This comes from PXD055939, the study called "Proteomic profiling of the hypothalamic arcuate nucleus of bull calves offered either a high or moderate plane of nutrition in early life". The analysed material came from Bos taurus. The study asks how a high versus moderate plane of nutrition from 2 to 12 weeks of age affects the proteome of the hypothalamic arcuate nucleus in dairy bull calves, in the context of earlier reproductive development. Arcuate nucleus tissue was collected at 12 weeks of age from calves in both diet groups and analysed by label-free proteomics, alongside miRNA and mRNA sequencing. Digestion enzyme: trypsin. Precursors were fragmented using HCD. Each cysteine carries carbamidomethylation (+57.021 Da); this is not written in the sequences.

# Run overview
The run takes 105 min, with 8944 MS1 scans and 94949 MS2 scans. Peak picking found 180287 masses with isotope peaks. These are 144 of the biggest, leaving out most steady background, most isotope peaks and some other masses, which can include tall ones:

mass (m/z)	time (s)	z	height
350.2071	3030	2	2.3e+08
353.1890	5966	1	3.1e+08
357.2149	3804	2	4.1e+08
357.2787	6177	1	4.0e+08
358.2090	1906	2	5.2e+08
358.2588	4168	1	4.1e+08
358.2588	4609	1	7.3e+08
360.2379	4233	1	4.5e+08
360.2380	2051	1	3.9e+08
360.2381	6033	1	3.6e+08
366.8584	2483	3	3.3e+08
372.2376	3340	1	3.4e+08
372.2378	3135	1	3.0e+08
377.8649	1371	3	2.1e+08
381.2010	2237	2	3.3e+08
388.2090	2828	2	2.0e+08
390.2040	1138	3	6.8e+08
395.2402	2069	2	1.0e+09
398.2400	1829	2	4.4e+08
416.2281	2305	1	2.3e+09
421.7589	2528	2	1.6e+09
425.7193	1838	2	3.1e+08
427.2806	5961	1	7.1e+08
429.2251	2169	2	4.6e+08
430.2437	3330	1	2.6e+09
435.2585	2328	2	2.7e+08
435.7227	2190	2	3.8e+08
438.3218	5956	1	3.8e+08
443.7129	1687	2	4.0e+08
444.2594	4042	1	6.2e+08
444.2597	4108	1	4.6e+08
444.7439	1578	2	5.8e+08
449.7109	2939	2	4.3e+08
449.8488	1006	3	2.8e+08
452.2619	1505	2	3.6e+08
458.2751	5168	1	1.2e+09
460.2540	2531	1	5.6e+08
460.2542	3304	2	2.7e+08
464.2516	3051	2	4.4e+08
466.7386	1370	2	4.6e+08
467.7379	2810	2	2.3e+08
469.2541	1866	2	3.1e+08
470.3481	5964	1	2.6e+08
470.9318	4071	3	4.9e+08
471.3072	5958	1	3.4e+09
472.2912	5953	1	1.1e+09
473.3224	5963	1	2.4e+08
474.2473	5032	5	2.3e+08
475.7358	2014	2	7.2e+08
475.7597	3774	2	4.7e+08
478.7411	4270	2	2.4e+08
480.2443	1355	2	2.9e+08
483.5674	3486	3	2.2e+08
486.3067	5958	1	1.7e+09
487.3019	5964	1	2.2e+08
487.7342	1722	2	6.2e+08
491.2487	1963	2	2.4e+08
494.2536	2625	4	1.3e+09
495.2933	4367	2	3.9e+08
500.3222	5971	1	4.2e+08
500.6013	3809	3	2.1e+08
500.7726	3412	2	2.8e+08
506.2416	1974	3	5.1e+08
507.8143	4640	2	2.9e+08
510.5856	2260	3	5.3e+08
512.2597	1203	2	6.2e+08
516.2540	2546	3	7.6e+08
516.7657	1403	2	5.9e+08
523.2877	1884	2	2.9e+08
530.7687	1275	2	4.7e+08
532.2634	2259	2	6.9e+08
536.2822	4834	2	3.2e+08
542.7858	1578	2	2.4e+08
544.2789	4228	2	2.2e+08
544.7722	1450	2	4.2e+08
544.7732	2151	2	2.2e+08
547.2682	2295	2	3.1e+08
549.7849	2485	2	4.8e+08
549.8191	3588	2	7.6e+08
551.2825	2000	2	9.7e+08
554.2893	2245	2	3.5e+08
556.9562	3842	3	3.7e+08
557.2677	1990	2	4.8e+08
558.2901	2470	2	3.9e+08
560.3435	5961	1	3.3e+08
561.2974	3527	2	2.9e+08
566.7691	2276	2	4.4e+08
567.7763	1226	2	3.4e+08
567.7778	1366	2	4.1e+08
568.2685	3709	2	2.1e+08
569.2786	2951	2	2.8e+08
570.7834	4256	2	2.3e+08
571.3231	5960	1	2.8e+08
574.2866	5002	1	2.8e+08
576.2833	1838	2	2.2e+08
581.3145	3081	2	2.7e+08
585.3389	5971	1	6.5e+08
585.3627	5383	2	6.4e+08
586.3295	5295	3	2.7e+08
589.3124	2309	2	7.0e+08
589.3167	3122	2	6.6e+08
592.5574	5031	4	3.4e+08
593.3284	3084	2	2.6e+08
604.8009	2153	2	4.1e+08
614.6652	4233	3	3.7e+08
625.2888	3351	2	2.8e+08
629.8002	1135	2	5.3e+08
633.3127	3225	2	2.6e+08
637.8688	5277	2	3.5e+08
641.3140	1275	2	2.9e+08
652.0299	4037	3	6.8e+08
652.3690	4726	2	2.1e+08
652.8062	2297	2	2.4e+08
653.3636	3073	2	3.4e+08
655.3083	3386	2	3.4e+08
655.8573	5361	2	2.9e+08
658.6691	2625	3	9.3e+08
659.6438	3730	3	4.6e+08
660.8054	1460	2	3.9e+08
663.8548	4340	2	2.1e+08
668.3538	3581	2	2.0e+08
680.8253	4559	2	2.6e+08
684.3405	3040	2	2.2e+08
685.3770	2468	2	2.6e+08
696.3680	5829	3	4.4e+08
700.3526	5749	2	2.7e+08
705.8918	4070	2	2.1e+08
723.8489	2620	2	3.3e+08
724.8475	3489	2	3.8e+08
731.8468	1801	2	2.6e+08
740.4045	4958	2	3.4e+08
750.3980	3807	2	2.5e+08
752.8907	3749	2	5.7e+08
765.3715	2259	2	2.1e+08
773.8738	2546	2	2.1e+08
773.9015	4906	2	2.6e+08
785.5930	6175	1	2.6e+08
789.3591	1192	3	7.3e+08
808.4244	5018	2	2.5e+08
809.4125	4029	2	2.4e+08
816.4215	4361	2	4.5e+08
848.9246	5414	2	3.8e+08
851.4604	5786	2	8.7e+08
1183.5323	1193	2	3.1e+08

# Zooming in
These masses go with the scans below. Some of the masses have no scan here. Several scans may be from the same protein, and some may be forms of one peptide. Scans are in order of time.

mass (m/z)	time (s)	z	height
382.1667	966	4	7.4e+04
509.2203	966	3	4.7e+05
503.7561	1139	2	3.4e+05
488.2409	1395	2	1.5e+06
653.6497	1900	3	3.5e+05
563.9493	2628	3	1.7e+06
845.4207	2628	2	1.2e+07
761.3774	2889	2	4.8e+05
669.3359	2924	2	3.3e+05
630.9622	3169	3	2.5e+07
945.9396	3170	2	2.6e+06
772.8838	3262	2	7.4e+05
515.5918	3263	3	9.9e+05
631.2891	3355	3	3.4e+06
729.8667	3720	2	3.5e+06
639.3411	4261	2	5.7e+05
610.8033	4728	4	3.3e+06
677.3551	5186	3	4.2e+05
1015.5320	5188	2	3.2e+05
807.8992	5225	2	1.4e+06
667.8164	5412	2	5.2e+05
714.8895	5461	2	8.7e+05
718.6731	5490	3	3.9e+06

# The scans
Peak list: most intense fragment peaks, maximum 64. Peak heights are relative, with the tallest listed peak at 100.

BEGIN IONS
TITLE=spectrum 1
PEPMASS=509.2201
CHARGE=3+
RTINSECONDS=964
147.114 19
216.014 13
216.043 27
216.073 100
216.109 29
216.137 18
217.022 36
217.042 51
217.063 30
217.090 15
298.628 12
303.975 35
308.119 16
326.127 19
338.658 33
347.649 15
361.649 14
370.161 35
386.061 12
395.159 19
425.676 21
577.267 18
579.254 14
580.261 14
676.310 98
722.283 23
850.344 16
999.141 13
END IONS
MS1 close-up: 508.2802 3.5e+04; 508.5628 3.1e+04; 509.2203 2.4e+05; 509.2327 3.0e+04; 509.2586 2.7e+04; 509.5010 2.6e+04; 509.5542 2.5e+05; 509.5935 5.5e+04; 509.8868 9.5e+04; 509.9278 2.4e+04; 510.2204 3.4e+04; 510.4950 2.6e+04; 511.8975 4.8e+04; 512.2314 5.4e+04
Suggested sequence: GMHVCHQPGNTCK
P(correct): 0.90
Source protein: Synaptophysin (SYP, P20488)
Matched peaks: 147.114 = y1 | 308.119 = b3-18 | 326.127 = b3 | 338.658 = y6^2+ | 361.649 = b6^2+ | 425.676 = b7^2+ | 579.254 = y5 | 676.310 = y6 | 722.283 = b6 | 850.344 = b7

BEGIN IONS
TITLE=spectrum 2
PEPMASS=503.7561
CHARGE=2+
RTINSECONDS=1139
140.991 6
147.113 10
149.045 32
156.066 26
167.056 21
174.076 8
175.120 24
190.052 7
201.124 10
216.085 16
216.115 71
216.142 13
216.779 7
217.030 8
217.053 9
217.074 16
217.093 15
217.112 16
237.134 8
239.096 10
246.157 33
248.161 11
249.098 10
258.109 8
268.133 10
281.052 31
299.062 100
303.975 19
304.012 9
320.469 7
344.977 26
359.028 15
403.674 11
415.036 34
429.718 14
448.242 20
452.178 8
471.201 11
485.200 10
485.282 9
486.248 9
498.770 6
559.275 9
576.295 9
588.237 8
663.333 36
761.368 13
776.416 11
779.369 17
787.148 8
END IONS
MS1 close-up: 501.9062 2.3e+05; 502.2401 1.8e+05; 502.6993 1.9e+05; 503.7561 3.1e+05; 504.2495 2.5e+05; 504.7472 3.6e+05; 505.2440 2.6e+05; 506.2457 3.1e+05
Suggested sequence: ETLSQAETK
P(correct): 0.90
Source protein: Nucleoprotein TPR (TPR, A0AAA9T4R9)
Matched peaks: 147.113 = y1 | 248.161 = y2 | 448.242 = y4 | 559.275 = b5 | 576.295 = y5 | 663.333 = y6 | 776.416 = y7

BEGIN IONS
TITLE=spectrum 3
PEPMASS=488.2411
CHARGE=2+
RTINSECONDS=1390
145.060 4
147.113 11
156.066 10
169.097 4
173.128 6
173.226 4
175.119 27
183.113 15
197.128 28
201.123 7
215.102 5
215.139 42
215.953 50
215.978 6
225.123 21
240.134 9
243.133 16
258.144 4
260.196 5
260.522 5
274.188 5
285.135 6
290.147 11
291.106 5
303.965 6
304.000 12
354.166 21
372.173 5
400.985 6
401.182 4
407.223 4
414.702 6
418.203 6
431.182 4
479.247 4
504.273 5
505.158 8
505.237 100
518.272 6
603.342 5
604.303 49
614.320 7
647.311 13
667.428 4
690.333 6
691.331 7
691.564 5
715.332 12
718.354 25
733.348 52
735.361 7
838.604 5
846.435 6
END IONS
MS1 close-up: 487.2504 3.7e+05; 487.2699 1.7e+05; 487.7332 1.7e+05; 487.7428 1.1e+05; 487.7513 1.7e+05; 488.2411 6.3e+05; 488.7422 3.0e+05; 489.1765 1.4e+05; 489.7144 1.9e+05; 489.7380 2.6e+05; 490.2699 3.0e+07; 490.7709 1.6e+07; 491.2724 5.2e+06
Suggested sequence: ELEVSQDR
P(correct): 0.99
Source protein: Nucleoprotein TPR (TPR, A0AAA9T4R9)
Matched peaks: 175.119 = y1 | 215.139 = a2 | 225.123 = b2-18 | 243.133 = b2 | 290.147 = y2 | 354.166 = b3-18 | 372.173 = b3 | 401.182 = y3-17 | 418.203 = y3 | 505.237 = y4 | 604.303 = y5 | 715.332 = y6-18 | 733.348 = y6 | 846.435 = y7

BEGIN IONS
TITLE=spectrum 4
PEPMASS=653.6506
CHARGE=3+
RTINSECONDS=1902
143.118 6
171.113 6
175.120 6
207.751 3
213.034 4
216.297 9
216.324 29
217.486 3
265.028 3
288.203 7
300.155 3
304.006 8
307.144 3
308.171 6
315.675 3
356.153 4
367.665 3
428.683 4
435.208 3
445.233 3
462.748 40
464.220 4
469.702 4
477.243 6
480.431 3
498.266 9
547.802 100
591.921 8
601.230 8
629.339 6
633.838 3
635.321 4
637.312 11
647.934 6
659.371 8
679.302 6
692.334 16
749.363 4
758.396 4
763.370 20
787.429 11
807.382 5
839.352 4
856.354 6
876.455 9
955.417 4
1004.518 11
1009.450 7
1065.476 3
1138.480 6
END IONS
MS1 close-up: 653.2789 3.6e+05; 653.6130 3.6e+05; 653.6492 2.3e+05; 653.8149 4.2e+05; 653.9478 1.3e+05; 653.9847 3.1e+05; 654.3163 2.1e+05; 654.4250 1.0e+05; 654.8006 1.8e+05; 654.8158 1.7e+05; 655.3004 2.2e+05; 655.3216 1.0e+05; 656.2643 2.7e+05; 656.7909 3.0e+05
Suggested sequence: QHLSNM[Oxidation]EVQLASQSSQR
P(correct): 0.90
Source protein: Nucleoprotein TPR (TPR, A0AAA9T4R9)
Matched peaks: 175.120 = y1 | 428.683 = b7^2+ | 469.702 = b8-17^2+ | 477.243 = y4 | 692.334 = y6 | 763.370 = y7 | 856.354 = b7 | 876.455 = y8 | 955.417 = b8 | 1004.518 = y9 | 1065.476 = b9-18

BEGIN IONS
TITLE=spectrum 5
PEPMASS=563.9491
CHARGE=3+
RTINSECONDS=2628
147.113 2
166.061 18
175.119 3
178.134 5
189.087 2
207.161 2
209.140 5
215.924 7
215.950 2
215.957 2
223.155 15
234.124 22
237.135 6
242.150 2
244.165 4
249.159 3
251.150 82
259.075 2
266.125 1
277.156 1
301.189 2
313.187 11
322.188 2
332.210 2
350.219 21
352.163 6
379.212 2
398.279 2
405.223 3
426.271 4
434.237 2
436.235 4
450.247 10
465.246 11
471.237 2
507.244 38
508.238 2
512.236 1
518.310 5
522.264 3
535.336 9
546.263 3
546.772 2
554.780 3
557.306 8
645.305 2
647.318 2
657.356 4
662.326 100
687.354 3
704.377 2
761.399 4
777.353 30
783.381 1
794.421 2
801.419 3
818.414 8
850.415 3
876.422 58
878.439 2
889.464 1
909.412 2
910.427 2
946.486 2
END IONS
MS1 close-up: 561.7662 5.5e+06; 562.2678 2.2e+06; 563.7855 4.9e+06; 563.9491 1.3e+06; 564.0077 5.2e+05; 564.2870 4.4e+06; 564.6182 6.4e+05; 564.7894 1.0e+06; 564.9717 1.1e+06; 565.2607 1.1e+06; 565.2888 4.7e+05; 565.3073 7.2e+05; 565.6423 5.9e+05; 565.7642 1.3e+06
Suggested sequence: LYQGAGGPGAGGFGAQGPK
P(correct): 0.90
Source protein: Heat shock 70 kDa protein 1A (HSPA1A, Q27975) (or a close relative)
Matched peaks: 147.113 = y1 | 244.165 = y2 | 249.159 = a2 | 277.156 = b2 | 301.189 = y3 | 522.264 = y12^2+ | 557.306 = y6 | 647.318 = b7 | 687.354 = y7-17 | 704.377 = y7 | 761.399 = y8 | 783.381 = b9-18 | 818.414 = y9 | 889.464 = y10 | 946.486 = y11

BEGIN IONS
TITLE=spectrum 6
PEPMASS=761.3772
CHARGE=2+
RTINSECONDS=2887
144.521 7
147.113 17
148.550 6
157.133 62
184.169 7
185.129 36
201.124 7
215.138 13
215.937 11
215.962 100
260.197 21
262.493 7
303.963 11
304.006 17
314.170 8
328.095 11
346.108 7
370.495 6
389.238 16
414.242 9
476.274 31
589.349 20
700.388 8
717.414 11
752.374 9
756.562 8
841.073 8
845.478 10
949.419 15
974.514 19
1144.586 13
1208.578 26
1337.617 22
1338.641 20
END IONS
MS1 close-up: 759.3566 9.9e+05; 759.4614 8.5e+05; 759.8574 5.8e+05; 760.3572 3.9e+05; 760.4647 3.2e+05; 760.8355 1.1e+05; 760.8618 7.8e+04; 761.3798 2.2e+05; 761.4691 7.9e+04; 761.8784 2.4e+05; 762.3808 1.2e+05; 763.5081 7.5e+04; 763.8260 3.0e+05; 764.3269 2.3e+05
Suggested sequence: AIESM[Oxidation]EQQLSELK
P(correct): 0.99
Source protein: Nucleoprotein TPR (TPR, A0AAA9T4R9)
Matched peaks: 147.113 = y1 | 157.133 = a2 | 185.129 = b2 | 201.124 = LS internal | 260.197 = y2 | 314.170 = b3 | 389.238 = y3 | 476.274 = y4 | 589.349 = y5 | 700.388 = y6-17 | 717.414 = y6 | 752.374 = parent-18^2+ | 845.478 = y7 | 974.514 = y8 | 1144.586 = y10-64 | 1208.578 = y10 | 1337.617 = y11

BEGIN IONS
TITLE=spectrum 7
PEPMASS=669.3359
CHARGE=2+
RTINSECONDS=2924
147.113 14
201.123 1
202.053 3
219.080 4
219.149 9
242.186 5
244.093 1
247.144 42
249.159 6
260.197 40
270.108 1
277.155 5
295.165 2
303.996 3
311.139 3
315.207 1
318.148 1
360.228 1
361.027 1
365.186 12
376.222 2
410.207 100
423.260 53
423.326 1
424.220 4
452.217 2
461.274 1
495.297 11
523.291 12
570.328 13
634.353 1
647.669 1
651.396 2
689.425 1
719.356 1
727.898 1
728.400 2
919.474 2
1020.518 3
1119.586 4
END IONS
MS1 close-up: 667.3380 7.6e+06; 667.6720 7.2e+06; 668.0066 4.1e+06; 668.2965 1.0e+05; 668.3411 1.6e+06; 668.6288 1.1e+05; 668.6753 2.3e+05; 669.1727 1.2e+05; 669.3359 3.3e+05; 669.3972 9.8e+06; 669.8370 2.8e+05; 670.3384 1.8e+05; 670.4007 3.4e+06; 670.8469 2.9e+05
Suggested sequence: AM[Oxidation]VTSLEESLNK
P(correct): 0.90
Source protein: Nucleoprotein TPR (TPR, A0AAA9T4R9)
Matched peaks: 147.113 = y1 | 219.080 = b2 | 318.148 = b3 | 461.274 = y4 | 719.356 = y6 | 919.474 = y8 | 1020.518 = y9 | 1119.586 = y10

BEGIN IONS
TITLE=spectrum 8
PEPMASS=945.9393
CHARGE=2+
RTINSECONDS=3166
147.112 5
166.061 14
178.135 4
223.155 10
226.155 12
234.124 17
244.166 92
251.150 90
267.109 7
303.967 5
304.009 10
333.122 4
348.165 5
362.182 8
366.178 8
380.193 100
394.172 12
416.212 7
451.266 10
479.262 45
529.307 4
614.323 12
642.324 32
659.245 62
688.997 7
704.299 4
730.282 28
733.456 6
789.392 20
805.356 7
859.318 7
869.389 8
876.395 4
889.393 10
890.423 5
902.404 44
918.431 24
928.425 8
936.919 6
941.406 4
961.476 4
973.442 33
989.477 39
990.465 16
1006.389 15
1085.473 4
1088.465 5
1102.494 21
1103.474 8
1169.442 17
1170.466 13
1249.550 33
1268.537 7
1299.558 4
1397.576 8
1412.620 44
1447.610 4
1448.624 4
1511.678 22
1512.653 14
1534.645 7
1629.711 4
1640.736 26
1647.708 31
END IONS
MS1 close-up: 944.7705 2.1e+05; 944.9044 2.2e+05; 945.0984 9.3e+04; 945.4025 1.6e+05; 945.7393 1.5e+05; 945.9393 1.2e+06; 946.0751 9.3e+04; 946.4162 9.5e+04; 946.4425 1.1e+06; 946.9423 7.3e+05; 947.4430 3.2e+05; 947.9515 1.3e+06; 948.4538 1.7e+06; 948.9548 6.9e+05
Suggested sequence: LHEVYFEAPTCQGDPK
P(correct): 0.99
Source protein: Synaptophysin (SYP, P20488)
Matched peaks: 147.112 = y1 | 223.155 = a2 | 226.155 = y2-18 | 244.166 = y2 | 251.150 = b2 | 267.109 = HE internal | 348.165 = HEV-18 internal | 362.182 = b3-18 | 366.178 = HEV internal | 380.193 = b3 | 416.212 = y4 | 451.266 = a4 | 479.262 = b4 | 642.324 = b5 | 659.245 = PTCQGD internal | 704.299 = y6 | 789.392 = b6 | 805.356 = y7 | 889.393 = y15^2+ | 902.404 = y8 | 918.431 = b7 | 936.919 = parent-18^2+ | 961.476 = a8 | 973.442 = y9 | 989.477 = b8 | 1085.473 = y10-17 | 1102.494 = y10 | 1249.550 = y11 | 1412.620 = y12 | 1511.678 = y13 | 1629.711 = b14-18 | 1640.736 = y14 | 1647.708 = b14

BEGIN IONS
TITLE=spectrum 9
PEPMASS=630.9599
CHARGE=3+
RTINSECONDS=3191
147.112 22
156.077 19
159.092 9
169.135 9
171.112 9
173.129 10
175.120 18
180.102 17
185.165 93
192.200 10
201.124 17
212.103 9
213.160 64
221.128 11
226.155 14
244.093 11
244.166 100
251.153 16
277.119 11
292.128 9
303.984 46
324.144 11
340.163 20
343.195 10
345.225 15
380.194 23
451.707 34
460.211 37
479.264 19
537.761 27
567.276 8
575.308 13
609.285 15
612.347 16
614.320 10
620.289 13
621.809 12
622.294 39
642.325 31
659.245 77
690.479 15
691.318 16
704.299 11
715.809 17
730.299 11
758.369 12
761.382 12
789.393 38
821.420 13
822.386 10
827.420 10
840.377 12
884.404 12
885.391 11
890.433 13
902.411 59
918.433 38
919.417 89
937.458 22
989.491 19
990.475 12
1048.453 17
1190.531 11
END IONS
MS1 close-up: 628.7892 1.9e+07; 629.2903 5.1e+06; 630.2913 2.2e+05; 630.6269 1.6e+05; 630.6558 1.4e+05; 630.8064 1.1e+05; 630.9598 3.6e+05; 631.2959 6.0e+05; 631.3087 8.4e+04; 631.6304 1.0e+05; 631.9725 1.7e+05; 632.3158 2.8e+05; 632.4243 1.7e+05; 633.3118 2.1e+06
The same neutral mass as scan 8, in a different charge state and at about the same time. The peaks in common include that scan's b5, b6, b7, b8, y1, y2, y6 and y8.
Suggested sequence: LHEVYFEAPTCQGDPK
P(correct): 0.99
Source protein: Synaptophysin (SYP, P20488)
Matched peaks: 147.112 = y1 | 180.102 = y3^2+ | 226.155 = y2-18 | 244.166 = y2 | 251.153 = b2 | 380.194 = b3 | 451.707 = y8^2+ | 479.264 = b4 | 642.325 = b5 | 659.245 = PTCQGD internal | 704.299 = y6 | 789.393 = b6 | 884.404 = y8-18 | 885.391 = y8-17 | 902.411 = y8 | 918.433 = b7 | 989.491 = b8

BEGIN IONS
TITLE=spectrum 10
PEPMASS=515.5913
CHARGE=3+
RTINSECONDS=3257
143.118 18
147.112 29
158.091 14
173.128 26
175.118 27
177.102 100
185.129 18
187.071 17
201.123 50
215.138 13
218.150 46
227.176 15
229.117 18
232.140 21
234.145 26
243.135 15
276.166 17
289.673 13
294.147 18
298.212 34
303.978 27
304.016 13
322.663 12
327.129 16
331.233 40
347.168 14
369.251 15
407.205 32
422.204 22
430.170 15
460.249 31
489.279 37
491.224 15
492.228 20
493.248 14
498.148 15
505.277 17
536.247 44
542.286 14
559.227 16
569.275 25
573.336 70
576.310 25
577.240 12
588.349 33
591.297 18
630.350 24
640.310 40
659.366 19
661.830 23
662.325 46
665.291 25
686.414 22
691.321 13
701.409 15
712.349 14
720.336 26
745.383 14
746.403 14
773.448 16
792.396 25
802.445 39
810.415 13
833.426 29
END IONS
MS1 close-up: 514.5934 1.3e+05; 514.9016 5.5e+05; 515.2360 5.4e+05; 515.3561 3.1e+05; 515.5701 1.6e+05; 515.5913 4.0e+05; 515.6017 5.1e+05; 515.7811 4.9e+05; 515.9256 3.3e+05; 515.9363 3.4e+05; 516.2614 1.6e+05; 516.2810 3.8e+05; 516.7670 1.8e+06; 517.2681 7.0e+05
Suggested sequence: GFQEHIIEVEESK
P(correct): 0.99
Source protein: Nucleoprotein TPR (TPR, A0AAA9T4R9)
Matched peaks: 147.112 = y1 | 177.102 = a2 | 234.145 = y2 | 492.228 = y4 | 542.286 = y9^2+ | 591.297 = y5 | 661.830 = y11-18^2+ | 662.325 = y11-17^2+ | 691.321 = b12-17^2+ | 720.336 = y6 | 833.426 = y7
Apparently also in the isolation window: EGASILLDGR/2 at m/z 515.78, with 175.118 = y1 | 187.071 = b2 | 232.140 = y2 | 347.168 = y3 | 460.249 = y4 | 573.336 = y5 | 686.414 = y6 | 773.448 = y7

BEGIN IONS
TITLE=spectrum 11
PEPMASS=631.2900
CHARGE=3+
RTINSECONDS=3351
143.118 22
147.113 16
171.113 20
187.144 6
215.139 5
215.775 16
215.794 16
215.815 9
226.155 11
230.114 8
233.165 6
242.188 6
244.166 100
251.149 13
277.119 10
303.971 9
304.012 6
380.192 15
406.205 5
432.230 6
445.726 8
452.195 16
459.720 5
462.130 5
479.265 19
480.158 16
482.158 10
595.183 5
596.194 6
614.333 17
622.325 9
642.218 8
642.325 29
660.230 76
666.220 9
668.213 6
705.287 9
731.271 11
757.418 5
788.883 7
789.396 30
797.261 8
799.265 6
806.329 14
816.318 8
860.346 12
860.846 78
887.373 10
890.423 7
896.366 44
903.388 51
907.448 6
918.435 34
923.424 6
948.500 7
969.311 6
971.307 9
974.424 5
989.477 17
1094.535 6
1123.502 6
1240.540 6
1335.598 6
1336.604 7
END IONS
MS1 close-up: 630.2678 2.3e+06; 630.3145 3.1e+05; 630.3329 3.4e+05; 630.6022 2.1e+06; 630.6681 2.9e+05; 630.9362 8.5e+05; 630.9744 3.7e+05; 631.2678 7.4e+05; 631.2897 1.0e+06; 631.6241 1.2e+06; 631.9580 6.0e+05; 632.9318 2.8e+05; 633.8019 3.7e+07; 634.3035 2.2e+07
Against scan 8, this peptide measures about 0.98 Da heavier. The peaks in common include that scan's b3, b4, b5, b6, b7, b8, y1 and y2. Moved by the same mass: scan 8's y6 to 705.287, y7 to 806.329, y8 to 903.388, y9 to 974.424.
Suggested sequence: LHEVYFEAPTCQ[Deamidated]GDPK
P(correct): 0.95
Source protein: Synaptophysin (SYP, P20488)
Matched peaks: 147.113 = y1 | 226.155 = y2-18 | 244.166 = y2 | 251.149 = b2 | 380.192 = b3 | 452.195 = y8^2+ | 459.720 = b7^2+ | 462.130 = CQ[Deamidated]GD internal | 479.265 = b4 | 614.333 = a5 | 642.325 = b5 | 660.230 = PTCQ[Deamidated]GD internal | 705.287 = y6 | 789.396 = b6 | 806.329 = y7 | 903.388 = y8 | 918.435 = b7 | 974.424 = y9 | 989.477 = b8

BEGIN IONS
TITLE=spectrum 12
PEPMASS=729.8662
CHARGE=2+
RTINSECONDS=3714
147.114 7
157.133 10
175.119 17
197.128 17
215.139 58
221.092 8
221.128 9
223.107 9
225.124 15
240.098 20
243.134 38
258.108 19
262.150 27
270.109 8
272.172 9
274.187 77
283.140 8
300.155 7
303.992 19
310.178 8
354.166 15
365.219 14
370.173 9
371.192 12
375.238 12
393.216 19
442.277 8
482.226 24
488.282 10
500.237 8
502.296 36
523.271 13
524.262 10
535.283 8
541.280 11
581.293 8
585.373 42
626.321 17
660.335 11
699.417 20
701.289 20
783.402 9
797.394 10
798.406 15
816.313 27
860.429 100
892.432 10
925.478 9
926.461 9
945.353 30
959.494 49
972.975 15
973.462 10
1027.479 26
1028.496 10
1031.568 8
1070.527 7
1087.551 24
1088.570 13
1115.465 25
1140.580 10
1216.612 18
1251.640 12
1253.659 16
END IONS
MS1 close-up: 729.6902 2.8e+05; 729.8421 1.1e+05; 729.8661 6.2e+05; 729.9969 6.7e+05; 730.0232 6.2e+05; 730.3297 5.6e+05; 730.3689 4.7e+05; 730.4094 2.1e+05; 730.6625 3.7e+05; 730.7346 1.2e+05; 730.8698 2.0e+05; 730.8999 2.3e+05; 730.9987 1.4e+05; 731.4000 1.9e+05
Suggested sequence: ELEQVCN[Deamidated]PIISR
P(correct): 0.99
Source protein: Heat shock 70 kDa protein 1A (HSPA1A, Q27975) (or a close relative)
Matched peaks: 175.119 = y1 | 215.139 = a2 | 225.124 = b2-18 | 243.134 = b2 | 262.150 = y2 | 354.166 = b3-18 | 371.192 = LEQ internal | 375.238 = y3 | 482.226 = b4-18 | 500.237 = b4 | 535.283 = y9-18^2+ | 581.293 = b5-18 | 585.373 = y5 | 860.429 = y7 | 959.494 = y8 | 1070.527 = y9-17 | 1087.551 = y9 | 1216.612 = y10

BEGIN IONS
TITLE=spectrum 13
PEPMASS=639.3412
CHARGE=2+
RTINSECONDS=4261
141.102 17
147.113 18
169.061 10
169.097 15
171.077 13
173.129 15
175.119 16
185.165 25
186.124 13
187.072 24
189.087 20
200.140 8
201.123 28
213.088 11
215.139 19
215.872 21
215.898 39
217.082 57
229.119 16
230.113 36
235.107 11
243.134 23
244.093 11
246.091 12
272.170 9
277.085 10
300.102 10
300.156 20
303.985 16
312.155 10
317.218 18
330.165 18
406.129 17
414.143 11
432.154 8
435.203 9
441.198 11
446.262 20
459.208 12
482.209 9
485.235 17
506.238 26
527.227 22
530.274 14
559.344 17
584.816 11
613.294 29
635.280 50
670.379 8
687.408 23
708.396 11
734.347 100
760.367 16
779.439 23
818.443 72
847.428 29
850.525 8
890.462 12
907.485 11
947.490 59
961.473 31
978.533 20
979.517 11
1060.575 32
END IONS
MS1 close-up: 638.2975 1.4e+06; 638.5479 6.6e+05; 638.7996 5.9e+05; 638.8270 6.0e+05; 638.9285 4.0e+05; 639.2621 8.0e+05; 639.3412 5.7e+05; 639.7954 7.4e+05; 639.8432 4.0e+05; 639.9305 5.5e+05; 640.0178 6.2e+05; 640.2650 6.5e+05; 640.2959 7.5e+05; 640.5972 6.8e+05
Suggested sequence: GEIAQAYADLVK
P(correct): 0.90
Source protein: Ubiquitin carboxyl-terminal hydrolase (USP11, F6RW79)
Matched peaks: 147.113 = y1 | 169.061 = b2-18 | 187.072 = b2 | 300.156 = b3 | 708.396 = y6 | 779.439 = y7 | 890.462 = y8-17 | 907.485 = y8 | 978.533 = y9
Apparently also in the isolation window: TDLEMQIEGLK/2 at m/z 638.83, with 217.082 = b2 | 317.218 = y3 | 330.165 = b3 | 446.262 = y4 | 459.208 = b4 | 559.344 = y5 | 687.408 = y6 | 818.443 = y7 | 947.490 = y8 | 1060.575 = y9

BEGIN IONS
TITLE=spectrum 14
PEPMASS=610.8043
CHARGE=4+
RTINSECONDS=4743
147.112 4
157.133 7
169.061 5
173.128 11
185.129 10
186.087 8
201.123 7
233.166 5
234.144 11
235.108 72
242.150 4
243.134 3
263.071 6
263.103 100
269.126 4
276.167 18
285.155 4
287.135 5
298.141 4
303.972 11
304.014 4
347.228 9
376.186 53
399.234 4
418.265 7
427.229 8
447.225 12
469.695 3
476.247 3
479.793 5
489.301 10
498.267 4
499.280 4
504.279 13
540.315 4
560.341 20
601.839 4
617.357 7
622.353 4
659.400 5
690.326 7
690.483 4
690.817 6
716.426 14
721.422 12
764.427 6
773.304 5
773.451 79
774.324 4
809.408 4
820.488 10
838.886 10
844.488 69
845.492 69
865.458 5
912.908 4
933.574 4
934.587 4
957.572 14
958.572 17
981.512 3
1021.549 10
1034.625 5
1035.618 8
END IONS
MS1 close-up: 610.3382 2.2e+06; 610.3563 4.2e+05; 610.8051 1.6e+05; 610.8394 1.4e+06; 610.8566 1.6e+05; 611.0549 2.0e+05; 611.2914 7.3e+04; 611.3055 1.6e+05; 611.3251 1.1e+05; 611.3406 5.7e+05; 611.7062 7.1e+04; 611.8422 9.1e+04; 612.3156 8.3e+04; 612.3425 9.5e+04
Suggested sequence: VSGQGLHEGHTFEPAEFIIDTR
P(correct): 0.35
Source protein: Filamin A (FLNA, F1N169), if the peptide is right
Matched peaks: 276.167 = y2 | 504.279 = y4 | 617.357 = y5 | 690.326 = b13^2+ | 764.427 = y6 | 838.886 = b16^2+

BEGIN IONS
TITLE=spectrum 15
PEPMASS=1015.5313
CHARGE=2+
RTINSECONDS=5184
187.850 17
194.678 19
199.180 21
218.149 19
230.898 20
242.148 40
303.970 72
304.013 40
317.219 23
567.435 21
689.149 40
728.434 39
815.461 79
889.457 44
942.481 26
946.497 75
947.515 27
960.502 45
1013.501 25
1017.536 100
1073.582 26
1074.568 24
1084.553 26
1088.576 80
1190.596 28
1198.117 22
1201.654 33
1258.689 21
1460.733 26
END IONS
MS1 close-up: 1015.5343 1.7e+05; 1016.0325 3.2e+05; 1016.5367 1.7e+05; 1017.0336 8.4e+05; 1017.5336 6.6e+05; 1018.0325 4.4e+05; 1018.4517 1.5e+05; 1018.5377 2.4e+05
Suggested sequence: GAILSEEELAAMSPTAAAVAK
P(correct): 0.90
Source protein: Nucleoprotein TPR (TPR, A0AAA9T4R9)
Matched peaks: 218.149 = y2 | 242.148 = b3 | 317.219 = y3 | 728.434 = y8 | 815.461 = y9 | 942.481 = b9 | 946.497 = y10 | 1013.501 = b10 | 1017.536 = y11 | 1084.553 = b11 | 1088.576 = y12 | 1201.654 = y13

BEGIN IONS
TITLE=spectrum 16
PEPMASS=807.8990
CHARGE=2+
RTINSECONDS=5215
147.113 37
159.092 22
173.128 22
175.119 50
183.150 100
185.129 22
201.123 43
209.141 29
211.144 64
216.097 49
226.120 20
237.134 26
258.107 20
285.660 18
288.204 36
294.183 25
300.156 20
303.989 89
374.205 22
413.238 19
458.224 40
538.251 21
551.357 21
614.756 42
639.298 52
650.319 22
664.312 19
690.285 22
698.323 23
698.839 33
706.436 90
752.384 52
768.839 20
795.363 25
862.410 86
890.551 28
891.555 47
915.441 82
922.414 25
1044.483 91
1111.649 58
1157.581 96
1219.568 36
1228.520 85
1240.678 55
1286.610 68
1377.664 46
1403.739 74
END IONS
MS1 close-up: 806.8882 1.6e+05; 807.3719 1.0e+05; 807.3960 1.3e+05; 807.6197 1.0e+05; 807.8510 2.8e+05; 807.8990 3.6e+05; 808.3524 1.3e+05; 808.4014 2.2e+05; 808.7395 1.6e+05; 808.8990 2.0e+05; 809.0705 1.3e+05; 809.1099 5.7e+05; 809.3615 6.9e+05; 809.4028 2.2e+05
Suggested sequence: LSQELEYITEDFK
P(correct): 0.99
Source protein: Nucleoprotein TPR (TPR, A0AAA9T4R9)
Matched peaks: 147.113 = y1 | 173.128 = a2 | 201.123 = b2 | 294.183 = y2 | 458.224 = b4 | 538.251 = y4 | 639.298 = y5 | 698.839 = y11-18^2+ | 752.384 = y6 | 915.441 = y7 | 1044.483 = y8 | 1157.581 = y9 | 1286.610 = y10

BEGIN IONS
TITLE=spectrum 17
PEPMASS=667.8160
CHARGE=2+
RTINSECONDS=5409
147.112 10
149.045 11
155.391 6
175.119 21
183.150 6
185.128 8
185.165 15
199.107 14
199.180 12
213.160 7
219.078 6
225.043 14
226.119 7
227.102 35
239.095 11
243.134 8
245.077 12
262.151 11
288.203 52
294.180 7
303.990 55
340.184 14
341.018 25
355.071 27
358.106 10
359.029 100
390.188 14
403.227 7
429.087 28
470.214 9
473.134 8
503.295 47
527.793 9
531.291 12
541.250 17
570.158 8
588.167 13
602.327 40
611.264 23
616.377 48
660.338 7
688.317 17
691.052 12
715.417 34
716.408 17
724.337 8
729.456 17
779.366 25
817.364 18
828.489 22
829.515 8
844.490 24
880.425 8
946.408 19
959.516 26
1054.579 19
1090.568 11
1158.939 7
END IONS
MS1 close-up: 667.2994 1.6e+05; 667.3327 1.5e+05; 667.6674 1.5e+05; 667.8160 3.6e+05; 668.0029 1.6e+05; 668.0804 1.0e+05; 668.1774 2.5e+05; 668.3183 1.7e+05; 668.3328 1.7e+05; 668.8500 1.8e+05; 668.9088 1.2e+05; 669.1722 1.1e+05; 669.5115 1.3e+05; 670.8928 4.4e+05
Suggested sequence: EDMDDLLSQLR
P(correct): 0.99
Source protein: Nucleoprotein TPR (TPR, A0AAA9T4R9)
Matched peaks: 175.119 = y1 | 245.077 = b2 | 288.203 = y2 | 358.106 = b3-18 | 473.134 = b4-18 | 503.295 = y4 | 588.167 = b5-18 | 616.377 = y5 | 729.456 = y6 | 844.490 = y7 | 959.516 = y8 | 1090.568 = y9
Apparently also in the isolation window: GGHFAAFEEPELLAQDIR/3 at m/z 667.33, with 403.227 = y3 | 470.214 = b5 | 531.291 = y4 | 541.250 = b6 | 602.327 = y5 | 688.317 = b7 | 817.364 = b8 | 828.489 = y7 | 946.408 = b9

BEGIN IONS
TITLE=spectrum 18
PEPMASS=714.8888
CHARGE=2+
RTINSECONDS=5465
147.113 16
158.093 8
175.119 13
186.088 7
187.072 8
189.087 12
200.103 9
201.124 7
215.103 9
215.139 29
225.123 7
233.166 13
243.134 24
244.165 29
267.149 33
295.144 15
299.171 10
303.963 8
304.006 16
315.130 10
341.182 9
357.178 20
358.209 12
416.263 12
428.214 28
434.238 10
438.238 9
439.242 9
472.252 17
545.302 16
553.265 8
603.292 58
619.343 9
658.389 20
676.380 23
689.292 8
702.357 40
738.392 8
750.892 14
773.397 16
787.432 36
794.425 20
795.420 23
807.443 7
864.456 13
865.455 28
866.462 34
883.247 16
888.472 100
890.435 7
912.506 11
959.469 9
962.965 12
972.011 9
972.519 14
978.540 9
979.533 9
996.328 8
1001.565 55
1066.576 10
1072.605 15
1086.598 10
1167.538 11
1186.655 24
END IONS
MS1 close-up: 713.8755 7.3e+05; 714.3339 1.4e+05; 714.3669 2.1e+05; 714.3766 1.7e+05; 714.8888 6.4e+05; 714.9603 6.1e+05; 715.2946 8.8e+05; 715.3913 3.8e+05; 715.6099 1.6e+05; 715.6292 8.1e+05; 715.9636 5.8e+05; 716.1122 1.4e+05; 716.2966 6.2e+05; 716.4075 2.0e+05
Suggested sequence: LENALTELEQLR
P(correct): 0.99
Source protein: Nucleoprotein TPR (TPR, A0AAA9T4R9)
Matched peaks: 158.093 = y1-17 | 175.119 = y1 | 215.139 = a2 | 225.123 = b2-18 | 243.134 = b2 | 299.171 = NAL internal | 315.130 = ENA internal | 357.178 = b3 | 416.263 = y3 | 428.214 = b4 | 545.302 = y4 | 658.389 = y5 | 787.432 = y6 | 866.462 = b8-18 | 888.472 = y7 | 1001.565 = y8 | 1072.605 = y9 | 1186.655 = y10

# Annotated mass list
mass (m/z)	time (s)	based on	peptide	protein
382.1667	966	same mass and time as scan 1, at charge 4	GMHVCHQPGNTCK	SYP
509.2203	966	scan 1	GMHVCHQPGNTCK	SYP
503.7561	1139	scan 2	ETLSQAETK	TPR
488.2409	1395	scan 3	ELEVSQDR	TPR
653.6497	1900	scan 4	QHLSNM[Oxidation]EVQLASQSSQR	TPR
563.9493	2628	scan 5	LYQGAGGPGAGGFGAQGPK	HSPA1A (or a close relative)
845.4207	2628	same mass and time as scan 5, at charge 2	LYQGAGGPGAGGFGAQGPK	HSPA1A (or a close relative)
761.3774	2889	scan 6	AIESM[Oxidation]EQQLSELK	TPR
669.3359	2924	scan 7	AM[Oxidation]VTSLEESLNK	TPR
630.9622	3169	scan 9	LHEVYFEAPTCQGDPK	SYP
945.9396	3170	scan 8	LHEVYFEAPTCQGDPK	SYP
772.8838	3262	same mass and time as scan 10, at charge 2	GFQEHIIEVEESK	TPR
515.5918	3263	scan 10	GFQEHIIEVEESK	TPR
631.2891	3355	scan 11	LHEVYFEAPTCQ[Deamidated]GDPK	SYP
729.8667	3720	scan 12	ELEQVCN[Deamidated]PIISR	HSPA1A (or a close relative)
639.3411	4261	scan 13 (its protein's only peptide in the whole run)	GEIAQAYADLVK	USP11 (rests on one peptide)
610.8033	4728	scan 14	VSGQGLHEGHTFEPAEFIIDTR (only a guess)	FLNA, if the peptide is right
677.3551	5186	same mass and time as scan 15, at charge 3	GAILSEEELAAMSPTAAAVAK	TPR
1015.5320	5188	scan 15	GAILSEEELAAMSPTAAAVAK	TPR
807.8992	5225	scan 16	LSQELEYITEDFK	TPR
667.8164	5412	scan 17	EDMDDLLSQLR	TPR
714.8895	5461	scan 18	LENALTELEQLR	TPR
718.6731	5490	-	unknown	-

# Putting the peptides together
- Scans 1, 8, 9 and 11: 2 peptides of Synaptophysin (SYP, P20488). These scans cover residues 77-92 and 179-191 of its 313 residues.
- Scans 2, 3, 4, 6, 7, 10, 15, 16, 17 and 18: 10 peptides of Nucleoprotein TPR (TPR, A0AAA9T4R9). These scans cover residues 174-181, 210-222, 399-411, 443-463, 659-670, 980-996, 1006-1016, 1041-1052, 1099-1111 and 1555-1563 of its 2436 residues.
- Scans 5 and 12: 2 peptides of Heat shock 70 kDa protein 1A (HSPA1A, Q27975). These scans cover residues 598-628 of its 641 residues. Each could also come from a close relative.